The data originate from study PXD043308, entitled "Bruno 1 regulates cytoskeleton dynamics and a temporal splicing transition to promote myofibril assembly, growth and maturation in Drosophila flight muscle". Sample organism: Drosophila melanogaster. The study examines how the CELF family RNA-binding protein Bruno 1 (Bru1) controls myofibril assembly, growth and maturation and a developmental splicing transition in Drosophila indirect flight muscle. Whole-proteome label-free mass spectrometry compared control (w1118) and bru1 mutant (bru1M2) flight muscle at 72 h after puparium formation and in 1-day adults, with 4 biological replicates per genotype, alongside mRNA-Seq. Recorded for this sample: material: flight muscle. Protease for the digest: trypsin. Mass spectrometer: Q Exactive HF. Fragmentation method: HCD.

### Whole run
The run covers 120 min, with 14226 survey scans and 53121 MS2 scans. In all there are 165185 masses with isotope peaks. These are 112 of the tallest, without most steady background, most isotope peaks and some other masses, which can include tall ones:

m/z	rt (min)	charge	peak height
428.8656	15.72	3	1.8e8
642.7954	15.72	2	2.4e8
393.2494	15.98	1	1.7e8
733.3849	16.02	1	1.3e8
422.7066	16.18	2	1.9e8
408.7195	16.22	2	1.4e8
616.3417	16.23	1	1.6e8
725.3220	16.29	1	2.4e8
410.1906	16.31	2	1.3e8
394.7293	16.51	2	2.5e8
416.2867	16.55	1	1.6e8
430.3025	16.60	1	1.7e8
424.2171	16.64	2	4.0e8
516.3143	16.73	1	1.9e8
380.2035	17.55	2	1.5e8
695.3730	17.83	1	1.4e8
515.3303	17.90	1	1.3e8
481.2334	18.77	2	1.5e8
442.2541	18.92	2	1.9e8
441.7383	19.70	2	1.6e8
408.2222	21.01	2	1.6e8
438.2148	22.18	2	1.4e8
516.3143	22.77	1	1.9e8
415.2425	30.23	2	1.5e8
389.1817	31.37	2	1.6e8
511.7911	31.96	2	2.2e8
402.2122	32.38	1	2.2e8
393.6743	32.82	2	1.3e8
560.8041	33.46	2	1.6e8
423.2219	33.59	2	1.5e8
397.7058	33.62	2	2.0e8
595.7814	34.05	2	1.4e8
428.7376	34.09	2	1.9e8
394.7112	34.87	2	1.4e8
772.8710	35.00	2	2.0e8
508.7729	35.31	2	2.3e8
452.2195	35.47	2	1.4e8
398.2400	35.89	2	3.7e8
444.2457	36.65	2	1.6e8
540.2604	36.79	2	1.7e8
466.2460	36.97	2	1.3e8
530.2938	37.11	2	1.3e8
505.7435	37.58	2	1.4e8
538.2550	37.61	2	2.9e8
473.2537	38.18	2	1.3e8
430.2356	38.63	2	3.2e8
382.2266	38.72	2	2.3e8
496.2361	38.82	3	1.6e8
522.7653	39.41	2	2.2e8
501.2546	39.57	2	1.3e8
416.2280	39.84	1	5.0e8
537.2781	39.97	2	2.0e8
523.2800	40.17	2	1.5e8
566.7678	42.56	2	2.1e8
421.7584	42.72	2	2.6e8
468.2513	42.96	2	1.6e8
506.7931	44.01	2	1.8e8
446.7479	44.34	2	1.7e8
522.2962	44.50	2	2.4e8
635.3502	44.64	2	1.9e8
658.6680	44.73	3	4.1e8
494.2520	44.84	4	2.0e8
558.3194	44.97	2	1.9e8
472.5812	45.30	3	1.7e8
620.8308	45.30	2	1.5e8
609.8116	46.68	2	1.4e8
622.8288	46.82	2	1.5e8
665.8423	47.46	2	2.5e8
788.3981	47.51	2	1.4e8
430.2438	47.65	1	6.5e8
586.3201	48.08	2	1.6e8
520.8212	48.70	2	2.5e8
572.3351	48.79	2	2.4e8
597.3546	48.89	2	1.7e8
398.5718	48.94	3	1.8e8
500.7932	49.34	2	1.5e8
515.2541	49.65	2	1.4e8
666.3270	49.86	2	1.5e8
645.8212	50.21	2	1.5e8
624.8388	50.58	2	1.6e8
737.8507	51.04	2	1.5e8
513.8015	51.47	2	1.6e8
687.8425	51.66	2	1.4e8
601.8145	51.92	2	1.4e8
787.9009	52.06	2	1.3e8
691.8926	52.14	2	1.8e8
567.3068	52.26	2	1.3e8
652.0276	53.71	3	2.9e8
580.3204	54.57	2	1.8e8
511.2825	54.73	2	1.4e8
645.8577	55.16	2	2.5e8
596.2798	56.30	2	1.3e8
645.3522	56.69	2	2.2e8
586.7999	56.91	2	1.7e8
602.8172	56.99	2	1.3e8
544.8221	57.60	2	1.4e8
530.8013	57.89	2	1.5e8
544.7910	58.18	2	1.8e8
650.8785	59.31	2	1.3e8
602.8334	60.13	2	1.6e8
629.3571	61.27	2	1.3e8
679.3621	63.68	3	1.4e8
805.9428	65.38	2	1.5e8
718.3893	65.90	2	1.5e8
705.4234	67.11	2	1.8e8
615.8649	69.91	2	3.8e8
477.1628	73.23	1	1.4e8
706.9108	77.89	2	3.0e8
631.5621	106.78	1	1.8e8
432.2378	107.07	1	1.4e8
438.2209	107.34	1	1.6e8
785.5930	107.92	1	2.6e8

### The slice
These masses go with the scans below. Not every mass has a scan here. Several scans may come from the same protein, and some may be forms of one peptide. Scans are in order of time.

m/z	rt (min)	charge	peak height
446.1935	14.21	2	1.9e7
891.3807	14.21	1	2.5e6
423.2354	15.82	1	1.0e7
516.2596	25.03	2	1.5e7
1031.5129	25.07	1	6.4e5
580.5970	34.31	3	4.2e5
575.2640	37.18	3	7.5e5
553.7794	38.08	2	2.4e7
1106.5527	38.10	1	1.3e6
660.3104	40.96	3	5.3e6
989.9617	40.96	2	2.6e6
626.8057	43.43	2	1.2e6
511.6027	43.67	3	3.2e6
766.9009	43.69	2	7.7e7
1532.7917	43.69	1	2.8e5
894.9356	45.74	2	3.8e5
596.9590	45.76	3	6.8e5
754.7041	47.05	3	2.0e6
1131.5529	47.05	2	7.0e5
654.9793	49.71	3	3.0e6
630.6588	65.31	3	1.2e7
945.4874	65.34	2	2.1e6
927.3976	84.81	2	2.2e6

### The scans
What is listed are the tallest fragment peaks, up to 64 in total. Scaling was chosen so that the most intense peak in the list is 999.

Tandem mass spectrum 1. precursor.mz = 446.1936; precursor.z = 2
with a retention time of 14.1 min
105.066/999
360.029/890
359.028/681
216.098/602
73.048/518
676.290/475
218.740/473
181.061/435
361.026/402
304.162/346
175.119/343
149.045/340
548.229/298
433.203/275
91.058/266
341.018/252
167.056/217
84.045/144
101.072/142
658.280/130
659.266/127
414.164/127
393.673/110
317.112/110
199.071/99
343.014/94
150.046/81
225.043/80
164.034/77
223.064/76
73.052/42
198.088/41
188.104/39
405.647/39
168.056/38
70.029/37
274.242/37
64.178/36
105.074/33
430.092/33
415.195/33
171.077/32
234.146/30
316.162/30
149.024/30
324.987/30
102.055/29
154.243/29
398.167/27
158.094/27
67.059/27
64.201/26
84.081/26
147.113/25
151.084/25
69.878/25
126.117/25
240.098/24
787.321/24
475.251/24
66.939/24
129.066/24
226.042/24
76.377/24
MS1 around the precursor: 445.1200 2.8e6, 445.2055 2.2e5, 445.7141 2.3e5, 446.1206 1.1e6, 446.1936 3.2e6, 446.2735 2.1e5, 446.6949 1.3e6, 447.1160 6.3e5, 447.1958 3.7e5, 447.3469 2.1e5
Fragment matches: {"175.119": "y1", "304.162": "y2", "433.203": "y3", "548.229": "y4", "676.290": "y5", "216.098": "b2", "158.094": "y1-NH3", "415.195": "y3-H2O", "658.280": "y5-H2O", "659.266": "y5-NH3", "787.321": "y6-NH3", "393.673": "y6-H2O²⁺", "198.088": "b2-H2O", "199.071": "b2-NH3", "188.104": "a2", "316.162": "a3", "84.045": "imm E-H2O", "101.072": "imm Q", "102.055": "imm E"}
ID: SQQDEER - 99%
Protein: Tropomyosin-2 (Tm2, P09491)

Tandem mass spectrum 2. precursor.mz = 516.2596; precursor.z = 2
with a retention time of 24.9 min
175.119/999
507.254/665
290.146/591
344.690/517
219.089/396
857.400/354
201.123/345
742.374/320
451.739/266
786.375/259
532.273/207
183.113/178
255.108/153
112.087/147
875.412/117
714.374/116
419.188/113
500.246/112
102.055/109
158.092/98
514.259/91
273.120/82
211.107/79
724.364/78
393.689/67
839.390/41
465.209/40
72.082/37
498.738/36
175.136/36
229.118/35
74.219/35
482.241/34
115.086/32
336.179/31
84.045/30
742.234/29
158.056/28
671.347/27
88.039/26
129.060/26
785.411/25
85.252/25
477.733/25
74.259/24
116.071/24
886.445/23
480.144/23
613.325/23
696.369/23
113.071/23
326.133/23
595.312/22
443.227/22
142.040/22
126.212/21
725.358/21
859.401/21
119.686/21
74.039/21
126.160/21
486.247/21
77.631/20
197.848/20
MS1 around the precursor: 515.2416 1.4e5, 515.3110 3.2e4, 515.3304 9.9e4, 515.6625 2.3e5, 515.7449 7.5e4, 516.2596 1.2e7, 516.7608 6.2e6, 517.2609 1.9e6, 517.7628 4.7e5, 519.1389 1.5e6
Fragment matches: {"175.119": "y1", "290.146": "y2", "419.188": "y3", "532.273": "y4", "344.690": "y5²⁺", "451.739": "y7²⁺", "229.118": "b2", "500.246": "b4", "613.325": "b5", "742.374": "b6", "857.400": "b7", "158.092": "y1-NH3", "273.120": "y2-NH3", "514.259": "y4-H2O", "671.347": "y5-NH3", "336.179": "y5-NH3²⁺", "786.375": "y6-NH3", "393.689": "y6-NH3²⁺", "443.227": "y7-NH3²⁺", "211.107": "b2-H2O", "326.133": "b3-H2O", "724.364": "b6-H2O", "839.390": "b7-H2O", "102.055": "a1", "201.123": "a2", "714.374": "a6", "507.254": "prec-H2O²⁺", "72.082": "imm V", "84.045": "imm E-H2O", "88.039": "imm D", "112.087": "imm R-NH3"}
ID: EVDRLEDR - 99%
Protein: Tropomyosin-2 (Tm2, P09491)

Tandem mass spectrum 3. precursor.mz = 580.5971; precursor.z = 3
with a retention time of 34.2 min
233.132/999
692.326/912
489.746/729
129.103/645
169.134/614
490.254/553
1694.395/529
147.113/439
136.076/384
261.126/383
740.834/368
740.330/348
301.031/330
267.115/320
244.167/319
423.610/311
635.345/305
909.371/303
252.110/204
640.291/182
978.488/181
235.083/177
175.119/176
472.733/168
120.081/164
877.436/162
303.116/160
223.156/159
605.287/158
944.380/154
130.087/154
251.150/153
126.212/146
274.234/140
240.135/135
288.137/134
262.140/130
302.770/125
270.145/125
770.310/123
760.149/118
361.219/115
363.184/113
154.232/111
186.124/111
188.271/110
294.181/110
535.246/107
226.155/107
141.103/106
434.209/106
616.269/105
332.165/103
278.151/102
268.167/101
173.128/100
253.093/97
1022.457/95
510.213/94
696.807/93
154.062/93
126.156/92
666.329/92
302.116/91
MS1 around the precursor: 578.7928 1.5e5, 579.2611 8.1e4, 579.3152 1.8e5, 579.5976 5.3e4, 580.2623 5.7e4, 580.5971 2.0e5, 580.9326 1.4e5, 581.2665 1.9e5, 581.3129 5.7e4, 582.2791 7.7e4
Fragment matches: {"175.119": "y1", "361.219": "y3", "605.287": "y5", "692.326": "y6", "877.436": "y7", "978.488": "y8", "489.746": "y8²⁺", "640.291": "y11²⁺", "740.330": "y13²⁺", "261.126": "b2", "332.165": "b3", "268.167": "b3-CH4SO", "233.132": "a2", "740.834": "y13²⁺ 13C"}
ID: M[Oxidation]LAEDADTK[Carbamidomethyl]SDEVSR - 90%
Protein: Tropomyosin-2 (Tm2, P09491)

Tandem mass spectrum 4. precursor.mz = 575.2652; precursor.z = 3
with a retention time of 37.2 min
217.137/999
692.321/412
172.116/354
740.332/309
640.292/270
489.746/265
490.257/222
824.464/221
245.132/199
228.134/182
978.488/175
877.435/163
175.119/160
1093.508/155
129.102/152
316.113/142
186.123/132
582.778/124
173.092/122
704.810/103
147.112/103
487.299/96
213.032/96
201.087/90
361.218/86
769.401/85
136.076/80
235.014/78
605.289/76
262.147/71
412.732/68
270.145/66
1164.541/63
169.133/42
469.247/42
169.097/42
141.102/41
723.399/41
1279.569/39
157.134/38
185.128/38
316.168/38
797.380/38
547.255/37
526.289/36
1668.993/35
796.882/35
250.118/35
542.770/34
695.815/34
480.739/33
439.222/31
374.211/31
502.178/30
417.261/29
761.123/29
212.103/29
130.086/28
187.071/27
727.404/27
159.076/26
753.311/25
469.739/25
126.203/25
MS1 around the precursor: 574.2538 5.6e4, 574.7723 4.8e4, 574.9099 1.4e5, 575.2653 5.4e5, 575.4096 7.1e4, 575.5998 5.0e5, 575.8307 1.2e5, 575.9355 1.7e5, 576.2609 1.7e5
Against scan 3, this peptide measures about 16.00 Da lighter. Shared peaks include scan 3's y3, y5, y6, y7, y8, y8²⁺, y11²⁺ and y13²⁺. Shifted by that mass: scan 3's b2 to 245.132, b3 to 316.168.
Fragment matches: {"175.119": "y1", "262.147": "y2", "361.218": "y3", "490.257": "y4", "605.289": "y5", "692.321": "y6", "877.435": "y7", "439.222": "y7²⁺", "978.488": "y8", "489.746": "y8²⁺", "1093.508": "y9", "547.255": "y9²⁺", "1164.541": "y10", "582.778": "y10²⁺", "1279.569": "y11", "640.292": "y11²⁺", "704.810": "y12²⁺", "740.332": "y13²⁺", "796.882": "y14²⁺", "245.132": "b2", "316.168": "b3", "480.739": "y8-H2O²⁺", "695.815": "y12-H2O²⁺", "217.137": "a2", "157.134": "internal LA-CO", "159.076": "internal DA-CO", "173.092": "internal AE-CO", "185.128": "internal LA", "187.071": "internal DA", "201.087": "internal AE", "316.113": "internal AED", "797.380": "y14²⁺ 13C"}
ID: MLAEDADTK[Carbamidomethyl]SDEVSR - 90%
Protein: Tropomyosin-2 (Tm2, P09491)

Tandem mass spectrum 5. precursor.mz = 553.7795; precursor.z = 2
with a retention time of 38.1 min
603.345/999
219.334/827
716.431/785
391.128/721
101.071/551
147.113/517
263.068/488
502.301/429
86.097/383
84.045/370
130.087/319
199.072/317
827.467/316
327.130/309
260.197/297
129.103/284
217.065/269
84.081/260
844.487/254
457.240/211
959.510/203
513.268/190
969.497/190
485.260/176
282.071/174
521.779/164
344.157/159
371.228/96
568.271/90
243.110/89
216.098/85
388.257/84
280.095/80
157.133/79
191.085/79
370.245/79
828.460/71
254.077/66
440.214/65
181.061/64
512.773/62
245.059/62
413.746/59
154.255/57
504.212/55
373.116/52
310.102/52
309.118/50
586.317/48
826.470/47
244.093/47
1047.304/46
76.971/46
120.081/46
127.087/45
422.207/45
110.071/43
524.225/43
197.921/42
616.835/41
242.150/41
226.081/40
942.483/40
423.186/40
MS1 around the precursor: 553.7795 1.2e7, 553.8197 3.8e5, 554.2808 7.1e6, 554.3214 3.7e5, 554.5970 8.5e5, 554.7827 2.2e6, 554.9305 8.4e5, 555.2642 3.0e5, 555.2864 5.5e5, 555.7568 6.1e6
Fragment matches: {"147.113": "y1", "260.197": "y2", "388.257": "y3", "502.301": "y4", "603.345": "y5", "716.431": "y6", "844.487": "y7", "959.510": "y8", "263.068": "b2", "391.128": "b3", "504.212": "b4", "129.103": "y1-H2O", "130.087": "y1-NH3", "370.245": "y3-H2O", "371.228": "y3-NH3", "586.317": "y5-NH3", "826.470": "y7-H2O", "827.467": "y7-NH3", "413.746": "y7-H2O²⁺", "942.483": "y8-NH3", "199.072": "b2-CH4SO", "245.059": "b2-H2O", "327.130": "b3-CH4SO", "373.116": "b3-H2O", "440.214": "b4-CH4SO", "521.779": "prec-CH4SO²⁺", "216.098": "internal TN", "242.150": "internal QL", "243.110": "internal NQ", "244.093": "internal DQ", "344.157": "internal TNQ", "457.240": "internal QLTN", "84.045": "imm Q-NH3", "84.081": "imm K-NH3", "86.097": "imm L/I", "101.071": "imm Q"}
ID: M[Oxidation]DQLTNQLK - 99%
Protein: Tropomyosin-2 (Tm2, P09491)

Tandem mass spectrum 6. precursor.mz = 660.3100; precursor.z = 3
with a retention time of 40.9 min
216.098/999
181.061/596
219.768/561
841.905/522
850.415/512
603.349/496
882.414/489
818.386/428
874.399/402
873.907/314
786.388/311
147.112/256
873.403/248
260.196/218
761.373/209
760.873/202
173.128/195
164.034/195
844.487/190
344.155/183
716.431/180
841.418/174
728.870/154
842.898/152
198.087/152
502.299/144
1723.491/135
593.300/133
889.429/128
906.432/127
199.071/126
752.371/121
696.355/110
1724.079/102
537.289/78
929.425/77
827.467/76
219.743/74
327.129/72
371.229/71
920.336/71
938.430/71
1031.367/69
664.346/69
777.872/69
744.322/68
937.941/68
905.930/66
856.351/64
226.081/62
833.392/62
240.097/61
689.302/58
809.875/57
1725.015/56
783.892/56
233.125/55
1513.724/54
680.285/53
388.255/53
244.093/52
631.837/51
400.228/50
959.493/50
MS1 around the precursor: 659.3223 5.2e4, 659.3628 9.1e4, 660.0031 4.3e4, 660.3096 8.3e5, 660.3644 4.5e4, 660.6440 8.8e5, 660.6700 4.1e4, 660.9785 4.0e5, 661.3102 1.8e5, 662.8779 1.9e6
Against scan 5, this peptide measures about 872.36 Da heavier. Recurring here: that scan's y1, y2, y3, y4, y5, y6 and y7.
Fragment matches: {"147.112": "y1", "260.196": "y2", "388.255": "y3", "502.299": "y4", "603.349": "y5", "716.431": "y6", "844.487": "y7", "631.837": "y10²⁺", "696.355": "y11²⁺", "760.873": "y12²⁺", "818.386": "y13²⁺", "882.414": "y14²⁺", "216.098": "b2", "344.155": "b3", "371.229": "y3-NH3", "827.467": "y7-NH3", "728.870": "y12-CH4SO²⁺", "786.388": "y13-CH4SO²⁺", "809.875": "y13-NH3²⁺", "850.415": "y14-CH4SO²⁺", "873.403": "y14-H2O²⁺", "873.907": "y14-NH3²⁺", "937.941": "y15-NH3²⁺", "198.087": "b2-H2O", "199.071": "b2-NH3", "327.129": "b3-NH3", "856.351": "b7-NH3", "680.285": "b11-NH3²⁺", "244.093": "internal QD", "761.373": "y12²⁺ 13C"}
ID: SQQDEERM[Oxidation]DQLTNQLK - 99%
Protein: Tropomyosin-2 (Tm2, P09491)

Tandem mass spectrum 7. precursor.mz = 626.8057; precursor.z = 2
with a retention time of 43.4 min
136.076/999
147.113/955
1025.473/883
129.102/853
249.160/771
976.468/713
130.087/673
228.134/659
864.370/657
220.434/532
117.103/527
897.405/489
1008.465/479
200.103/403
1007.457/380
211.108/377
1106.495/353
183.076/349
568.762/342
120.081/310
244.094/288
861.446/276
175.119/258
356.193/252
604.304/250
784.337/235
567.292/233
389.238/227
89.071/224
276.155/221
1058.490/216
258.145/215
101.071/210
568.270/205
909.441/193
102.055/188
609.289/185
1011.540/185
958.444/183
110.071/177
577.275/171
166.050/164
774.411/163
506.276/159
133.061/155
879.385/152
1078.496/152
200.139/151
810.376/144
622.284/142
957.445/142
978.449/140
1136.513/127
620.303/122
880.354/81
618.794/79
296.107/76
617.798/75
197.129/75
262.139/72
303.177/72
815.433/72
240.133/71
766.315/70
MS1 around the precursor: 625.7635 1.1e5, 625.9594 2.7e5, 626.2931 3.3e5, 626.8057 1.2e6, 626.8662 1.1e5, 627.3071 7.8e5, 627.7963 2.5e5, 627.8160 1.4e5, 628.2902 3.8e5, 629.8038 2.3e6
Fragment matches: {"147.113": "y1", "276.155": "y2", "389.238": "y3", "784.337": "y6", "897.405": "y7", "1025.473": "y8", "577.275": "y9²⁺", "228.134": "b2", "356.193": "b3", "864.370": "b7", "1106.495": "b9", "129.102": "y1-H2O", "130.087": "y1-NH3", "258.145": "y2-H2O", "766.315": "y6-H2O", "1007.457": "y8-H2O", "1136.513": "y9-NH3", "568.270": "y9-H2O²⁺", "568.762": "y9-NH3²⁺", "211.108": "b2-NH3", "200.139": "a2", "1078.496": "a9", "617.798": "prec-H2O²⁺", "101.071": "imm Q", "102.055": "imm E", "1008.465": "y8-H2O 13C"}
ID: VQQIEEDLEK, carrying a sodium ion in place of a proton (+21.982 Da) at an undetermined site - 90%
Protein: Tropomyosin-2 (Tm2, P09491)

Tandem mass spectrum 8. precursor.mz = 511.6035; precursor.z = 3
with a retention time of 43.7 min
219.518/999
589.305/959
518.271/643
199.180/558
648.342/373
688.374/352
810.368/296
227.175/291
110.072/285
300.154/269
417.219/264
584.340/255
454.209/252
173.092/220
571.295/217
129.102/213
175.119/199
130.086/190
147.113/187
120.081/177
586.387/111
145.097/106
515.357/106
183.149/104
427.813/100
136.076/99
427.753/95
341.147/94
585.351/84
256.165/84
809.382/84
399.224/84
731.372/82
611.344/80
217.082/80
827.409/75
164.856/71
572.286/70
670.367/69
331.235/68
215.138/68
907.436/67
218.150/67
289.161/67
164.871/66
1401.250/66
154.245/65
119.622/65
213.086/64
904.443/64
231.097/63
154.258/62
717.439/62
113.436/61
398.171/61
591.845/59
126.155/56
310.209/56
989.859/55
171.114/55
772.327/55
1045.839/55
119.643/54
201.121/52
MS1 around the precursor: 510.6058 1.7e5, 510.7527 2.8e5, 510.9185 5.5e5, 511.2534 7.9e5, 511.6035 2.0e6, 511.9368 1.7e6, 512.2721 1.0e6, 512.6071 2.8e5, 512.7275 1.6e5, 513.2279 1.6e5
Fragment matches: {"175.119": "y1", "289.161": "y2", "417.219": "y3", "518.271": "y4", "589.305": "y5", "688.374": "y6", "904.443": "y8", "227.175": "b2", "571.295": "y5-H2O", "670.367": "y6-H2O", "310.209": "b3-H2O", "611.344": "b6-H2O", "827.409": "b8-H2O", "199.180": "a2", "300.154": "internal EVA"}
ID: LLTATESEVATQNR - 99%
Protein: Tropomyosin-2 (Tm2, P09491)

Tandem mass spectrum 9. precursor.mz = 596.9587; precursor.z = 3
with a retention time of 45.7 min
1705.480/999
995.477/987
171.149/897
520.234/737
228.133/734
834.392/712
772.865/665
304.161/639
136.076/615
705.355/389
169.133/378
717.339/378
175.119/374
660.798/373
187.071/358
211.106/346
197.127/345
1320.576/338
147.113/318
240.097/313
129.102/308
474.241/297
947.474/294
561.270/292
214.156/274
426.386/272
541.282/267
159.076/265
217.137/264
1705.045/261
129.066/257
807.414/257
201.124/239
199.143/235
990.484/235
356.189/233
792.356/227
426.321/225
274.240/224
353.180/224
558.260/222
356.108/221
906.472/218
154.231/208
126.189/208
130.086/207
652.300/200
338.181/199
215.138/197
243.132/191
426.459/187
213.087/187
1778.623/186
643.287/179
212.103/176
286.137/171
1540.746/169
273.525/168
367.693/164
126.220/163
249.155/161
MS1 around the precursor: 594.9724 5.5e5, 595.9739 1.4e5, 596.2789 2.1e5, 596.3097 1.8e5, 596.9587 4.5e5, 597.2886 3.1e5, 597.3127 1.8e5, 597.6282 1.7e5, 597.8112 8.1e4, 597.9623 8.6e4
Compared with scan 7, this peptide measures about 536.26 Da heavier. Recurring here: that scan's b2 and b3. Moved by the same mass: that scan's y6 to 1320.576 (y10 here).
Fragment matches: {"175.119": "y1", "304.161": "y2", "520.234": "y4", "705.355": "y5", "353.180": "y5²⁺", "834.392": "y6", "947.474": "y7", "474.241": "y7²⁺", "1320.576": "y10", "660.798": "y10²⁺", "717.339": "y11²⁺", "228.133": "b2", "356.189": "b3", "211.106": "b2-NH3", "338.181": "b3-H2O"}
ID: VQQIEEDLEK[Carbamidomethyl]SEER - 90%
Protein: Tropomyosin-2 (Tm2, P09491)

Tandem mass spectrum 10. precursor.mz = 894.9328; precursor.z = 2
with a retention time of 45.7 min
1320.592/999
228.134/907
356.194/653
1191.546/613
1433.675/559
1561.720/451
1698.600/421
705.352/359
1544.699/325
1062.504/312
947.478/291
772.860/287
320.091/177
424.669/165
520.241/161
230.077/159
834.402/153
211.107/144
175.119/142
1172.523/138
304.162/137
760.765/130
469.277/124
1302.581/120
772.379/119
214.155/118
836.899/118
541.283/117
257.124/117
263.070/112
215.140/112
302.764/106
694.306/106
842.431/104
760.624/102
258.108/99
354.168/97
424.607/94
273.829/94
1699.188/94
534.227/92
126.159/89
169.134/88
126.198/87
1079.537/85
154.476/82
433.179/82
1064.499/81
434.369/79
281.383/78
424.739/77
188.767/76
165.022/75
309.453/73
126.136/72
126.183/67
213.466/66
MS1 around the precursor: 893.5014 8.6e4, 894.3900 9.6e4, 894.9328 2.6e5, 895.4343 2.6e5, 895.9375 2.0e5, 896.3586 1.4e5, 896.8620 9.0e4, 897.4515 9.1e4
The same neutral mass as scan 9, in a different charge state and at about the same time. Recurring here: scan 9's b3, y1, y2, y4, y5, y6, y7 and y10.
Fragment matches: {"175.119": "y1", "304.162": "y2", "520.241": "y4", "705.352": "y5", "834.402": "y6", "947.478": "y7", "1062.504": "y8", "1191.546": "y9", "1320.592": "y10", "1433.675": "y11", "1561.720": "y12", "228.134": "b2", "356.194": "b3", "469.277": "b4", "1302.581": "y10-H2O", "1544.699": "y12-NH3", "772.860": "y12-NH3²⁺", "211.107": "b2-NH3", "257.124": "internal QQ"}
ID: VQQIEEDLEK[Carbamidomethyl]SEER - 75%
Protein: Tropomyosin-2 (Tm2, P09491), if the peptide is right

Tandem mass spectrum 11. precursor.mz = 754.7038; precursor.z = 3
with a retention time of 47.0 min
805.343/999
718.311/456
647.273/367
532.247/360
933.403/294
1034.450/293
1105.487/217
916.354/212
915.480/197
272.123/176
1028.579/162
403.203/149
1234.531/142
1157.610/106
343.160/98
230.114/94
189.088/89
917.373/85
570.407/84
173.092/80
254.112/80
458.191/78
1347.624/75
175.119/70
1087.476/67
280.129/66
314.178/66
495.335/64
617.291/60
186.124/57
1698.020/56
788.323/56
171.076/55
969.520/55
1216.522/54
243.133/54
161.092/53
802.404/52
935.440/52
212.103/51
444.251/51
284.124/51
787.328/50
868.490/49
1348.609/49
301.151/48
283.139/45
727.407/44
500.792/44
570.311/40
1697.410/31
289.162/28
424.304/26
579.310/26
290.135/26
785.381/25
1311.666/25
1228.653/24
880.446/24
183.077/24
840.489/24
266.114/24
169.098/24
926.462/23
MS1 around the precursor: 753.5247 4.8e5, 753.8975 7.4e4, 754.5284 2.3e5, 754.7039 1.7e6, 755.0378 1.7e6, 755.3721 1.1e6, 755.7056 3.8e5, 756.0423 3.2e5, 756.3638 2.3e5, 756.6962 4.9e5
Fragment matches: {"175.119": "y1", "289.162": "y2", "403.203": "y3", "532.247": "y4", "647.273": "y5", "718.311": "y6", "805.343": "y7", "933.403": "y8", "1034.450": "y9", "1105.487": "y10", "1234.531": "y11", "1347.624": "y12", "189.088": "b2", "290.135": "b3", "617.291": "b6", "802.404": "b7", "915.480": "b8", "1028.579": "b9", "1157.610": "b10", "579.310": "b10²⁺", "1228.653": "b11", "787.328": "y7-H2O", "788.323": "y7-NH3", "1087.476": "y10-H2O", "1216.522": "y11-H2O", "171.076": "b2-H2O", "272.123": "b3-H2O", "343.160": "b4-H2O", "785.381": "b7-NH3", "570.311": "b10-H2O²⁺", "161.092": "a2", "173.092": "internal TA", "212.103": "internal TQ-H2O", "230.114": "internal TQ", "243.133": "internal LE", "283.139": "internal TAQ-H2O", "301.151": "internal TAQ"}
ID: STTAQQK[Carbamidomethyl]LLEATQSADENNR - 90%
Protein: Tropomyosin-2 (Tm2, P09491)

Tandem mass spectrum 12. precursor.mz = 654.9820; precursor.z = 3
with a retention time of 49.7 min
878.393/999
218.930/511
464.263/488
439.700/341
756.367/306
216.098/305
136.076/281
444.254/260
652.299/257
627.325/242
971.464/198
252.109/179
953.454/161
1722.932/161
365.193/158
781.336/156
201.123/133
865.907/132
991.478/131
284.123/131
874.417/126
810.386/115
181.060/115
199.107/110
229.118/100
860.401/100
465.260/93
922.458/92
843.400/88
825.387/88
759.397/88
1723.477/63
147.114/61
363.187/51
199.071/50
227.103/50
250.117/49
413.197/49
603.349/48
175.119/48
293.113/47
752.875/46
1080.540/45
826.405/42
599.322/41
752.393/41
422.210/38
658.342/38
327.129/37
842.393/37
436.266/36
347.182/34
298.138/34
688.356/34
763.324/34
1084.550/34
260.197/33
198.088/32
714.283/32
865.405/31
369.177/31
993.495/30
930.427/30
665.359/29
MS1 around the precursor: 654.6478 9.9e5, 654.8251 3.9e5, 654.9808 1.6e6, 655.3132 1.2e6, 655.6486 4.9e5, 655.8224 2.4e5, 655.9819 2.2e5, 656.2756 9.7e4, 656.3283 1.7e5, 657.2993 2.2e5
Against scan 6, the neutral mass is about 15.98 Da lighter. Recurring here: scan 6's b2, y1, y2 and y5. Shifted by that mass, divided by the ion's charge: scan 6's y11²⁺ to 688.356, y12²⁺ to 752.875, y13²⁺ to 810.386, y14²⁺ to 874.417.
Fragment matches: {"147.114": "y1", "260.197": "y2", "603.349": "y5", "688.356": "y11²⁺", "752.875": "y12²⁺", "810.386": "y13²⁺", "874.417": "y14²⁺", "216.098": "b2", "865.405": "y14-H2O²⁺", "865.907": "y14-NH3²⁺", "198.088": "b2-H2O", "199.071": "b2-NH3", "327.129": "b3-NH3"}
ID: SQQDEERMDQLTNQLK - 90%
Protein: Tropomyosin-2 (Tm2, P09491)
Likely co-fragmented peptide: HNIVYESQLPEGMTSEK (3+), giving b2 252.109, y3 363.187, b3 365.193, b4 464.263, b5 627.325, y6 652.299, b6 756.367, y7 781.336, b7 843.400, y8 878.393, b8 971.464, y9 991.478, b9 1084.550

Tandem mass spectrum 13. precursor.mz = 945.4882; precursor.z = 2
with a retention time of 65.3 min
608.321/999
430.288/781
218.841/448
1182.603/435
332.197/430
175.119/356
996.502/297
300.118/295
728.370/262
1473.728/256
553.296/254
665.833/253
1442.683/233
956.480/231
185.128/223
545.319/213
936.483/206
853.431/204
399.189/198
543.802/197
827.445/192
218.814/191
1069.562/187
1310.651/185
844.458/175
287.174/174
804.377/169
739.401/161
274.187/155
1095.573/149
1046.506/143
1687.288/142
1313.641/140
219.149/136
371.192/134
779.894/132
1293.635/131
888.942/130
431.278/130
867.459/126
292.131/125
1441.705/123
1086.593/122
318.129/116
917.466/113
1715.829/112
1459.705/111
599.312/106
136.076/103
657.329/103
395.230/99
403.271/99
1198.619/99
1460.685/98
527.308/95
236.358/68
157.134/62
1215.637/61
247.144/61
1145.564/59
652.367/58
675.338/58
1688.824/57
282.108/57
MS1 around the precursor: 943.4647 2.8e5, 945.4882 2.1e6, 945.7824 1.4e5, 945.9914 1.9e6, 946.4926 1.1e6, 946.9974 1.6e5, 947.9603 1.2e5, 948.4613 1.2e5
Fragment matches: {"175.119": "y1", "274.187": "y2", "430.288": "y3", "545.319": "y4", "844.458": "y7", "1086.593": "y9", "543.802": "y9²⁺", "1215.637": "y10", "608.321": "y10²⁺", "665.833": "y11²⁺", "1459.705": "y12", "779.894": "y13²⁺", "853.431": "y14²⁺", "888.942": "y15²⁺", "185.128": "b2", "332.197": "b3", "675.338": "b6", "804.377": "b7", "917.466": "b8", "1046.506": "b9", "1145.564": "b10", "1460.685": "b13", "1715.829": "b15", "527.308": "y4-H2O", "728.370": "y6-NH3", "827.445": "y7-NH3", "956.480": "y8-NH3", "1069.562": "y9-NH3", "599.312": "y10-H2O²⁺", "1313.641": "y11-NH3", "1441.705": "y12-H2O", "1688.824": "y14-NH3", "657.329": "b6-H2O", "1198.619": "b11-H2O", "1442.683": "b13-H2O", "157.134": "a2", "936.483": "prec-H2O²⁺", "219.149": "internal FV-CO", "247.144": "internal FV"}
ID: LAFVEDELEVAEDRVR - 99%
Protein: Tropomyosin-2 (Tm2, P09491)

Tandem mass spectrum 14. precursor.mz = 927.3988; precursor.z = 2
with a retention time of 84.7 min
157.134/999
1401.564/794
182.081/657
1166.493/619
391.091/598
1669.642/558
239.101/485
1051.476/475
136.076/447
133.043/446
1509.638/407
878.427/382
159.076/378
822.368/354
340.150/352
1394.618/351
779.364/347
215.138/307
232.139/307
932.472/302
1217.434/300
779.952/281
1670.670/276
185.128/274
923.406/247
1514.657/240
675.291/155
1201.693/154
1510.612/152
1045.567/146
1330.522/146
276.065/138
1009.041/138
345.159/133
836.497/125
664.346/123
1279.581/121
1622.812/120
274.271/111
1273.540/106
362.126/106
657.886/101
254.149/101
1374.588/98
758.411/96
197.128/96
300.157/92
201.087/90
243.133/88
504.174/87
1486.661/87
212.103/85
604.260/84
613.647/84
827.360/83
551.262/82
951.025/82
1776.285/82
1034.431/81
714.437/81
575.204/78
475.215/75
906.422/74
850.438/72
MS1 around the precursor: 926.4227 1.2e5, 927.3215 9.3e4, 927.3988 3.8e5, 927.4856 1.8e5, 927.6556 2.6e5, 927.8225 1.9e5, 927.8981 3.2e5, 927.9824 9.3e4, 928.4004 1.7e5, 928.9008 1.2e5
Fragment matches: {"182.081": "y1", "239.101": "y2", "340.150": "y3", "604.260": "y5", "675.291": "y6", "822.368": "y7", "923.406": "y8", "1051.476": "y9", "1166.493": "y10", "1279.581": "y11", "1394.618": "y12", "1509.638": "y13", "1669.642": "y14", "185.128": "b2", "345.159": "b3", "575.204": "b5", "1401.564": "b12", "1514.657": "b13", "1034.431": "y9-NH3", "157.134": "a2", "159.076": "internal TG", "197.128": "internal LT-H2O", "215.138": "internal LT", "276.065": "internal C[Carbamidomethyl]D", "391.091": "internal C[Carbamidomethyl]DD", "504.174": "internal IC[Carbamidomethyl]DD", "133.043": "imm C(cam)", "136.076": "imm Y"}
ID: AIC[Carbamidomethyl]DDLDQTFAELTGY plus a sodium ion in place of a proton (+21.982 Da), site not determined - 90%
Protein: Tropomyosin-2 (Tm2, P09491)

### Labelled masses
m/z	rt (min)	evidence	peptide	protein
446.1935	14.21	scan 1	SQQDEER	Tm2
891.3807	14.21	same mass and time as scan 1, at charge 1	SQQDEER	Tm2
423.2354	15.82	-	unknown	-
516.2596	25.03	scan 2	EVDRLEDR	Tm2
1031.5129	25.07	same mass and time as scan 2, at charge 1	EVDRLEDR	Tm2
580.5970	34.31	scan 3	M[Oxidation]LAEDADTK[Carbamidomethyl]SDEVSR	Tm2
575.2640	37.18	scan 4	MLAEDADTK[Carbamidomethyl]SDEVSR	Tm2
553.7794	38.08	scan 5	M[Oxidation]DQLTNQLK	Tm2
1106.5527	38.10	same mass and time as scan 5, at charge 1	M[Oxidation]DQLTNQLK	Tm2
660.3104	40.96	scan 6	SQQDEERM[Oxidation]DQLTNQLK	Tm2
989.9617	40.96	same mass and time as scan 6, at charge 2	SQQDEERM[Oxidation]DQLTNQLK	Tm2
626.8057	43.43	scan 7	VQQIEEDLEK plus a sodium ion in place of a proton (+21.982 Da), site not determined	Tm2
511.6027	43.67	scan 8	LLTATESEVATQNR	Tm2
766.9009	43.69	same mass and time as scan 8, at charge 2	LLTATESEVATQNR	Tm2
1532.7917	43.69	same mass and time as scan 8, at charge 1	LLTATESEVATQNR	Tm2
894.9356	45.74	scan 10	VQQIEEDLEK[Carbamidomethyl]SEER (uncertain)	Tm2, if the peptide is right
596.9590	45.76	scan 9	VQQIEEDLEK[Carbamidomethyl]SEER	Tm2
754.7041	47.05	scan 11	STTAQQK[Carbamidomethyl]LLEATQSADENNR	Tm2
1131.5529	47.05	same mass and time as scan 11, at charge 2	STTAQQK[Carbamidomethyl]LLEATQSADENNR	Tm2
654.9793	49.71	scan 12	SQQDEERMDQLTNQLK	Tm2
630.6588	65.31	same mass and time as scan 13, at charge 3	LAFVEDELEVAEDRVR	Tm2
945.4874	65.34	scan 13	LAFVEDELEVAEDRVR	Tm2
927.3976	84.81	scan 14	AIC[Carbamidomethyl]DDLDQTFAELTGY with a sodium ion in place of a proton (+21.982 Da); the site is not settled	Tm2

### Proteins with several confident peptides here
- Scans 1, 2, 3, 4, 5, 6, 7, 8, 9, 11, 12, 13 and 14: 11 peptides of Tropomyosin-2 (Tm2, P09491). These scans cover residues 77-90, 92-125, 134-149, 153-167, 169-184, 252-259 and 269-284 of its 284 residues. Scan 10 may belong here too.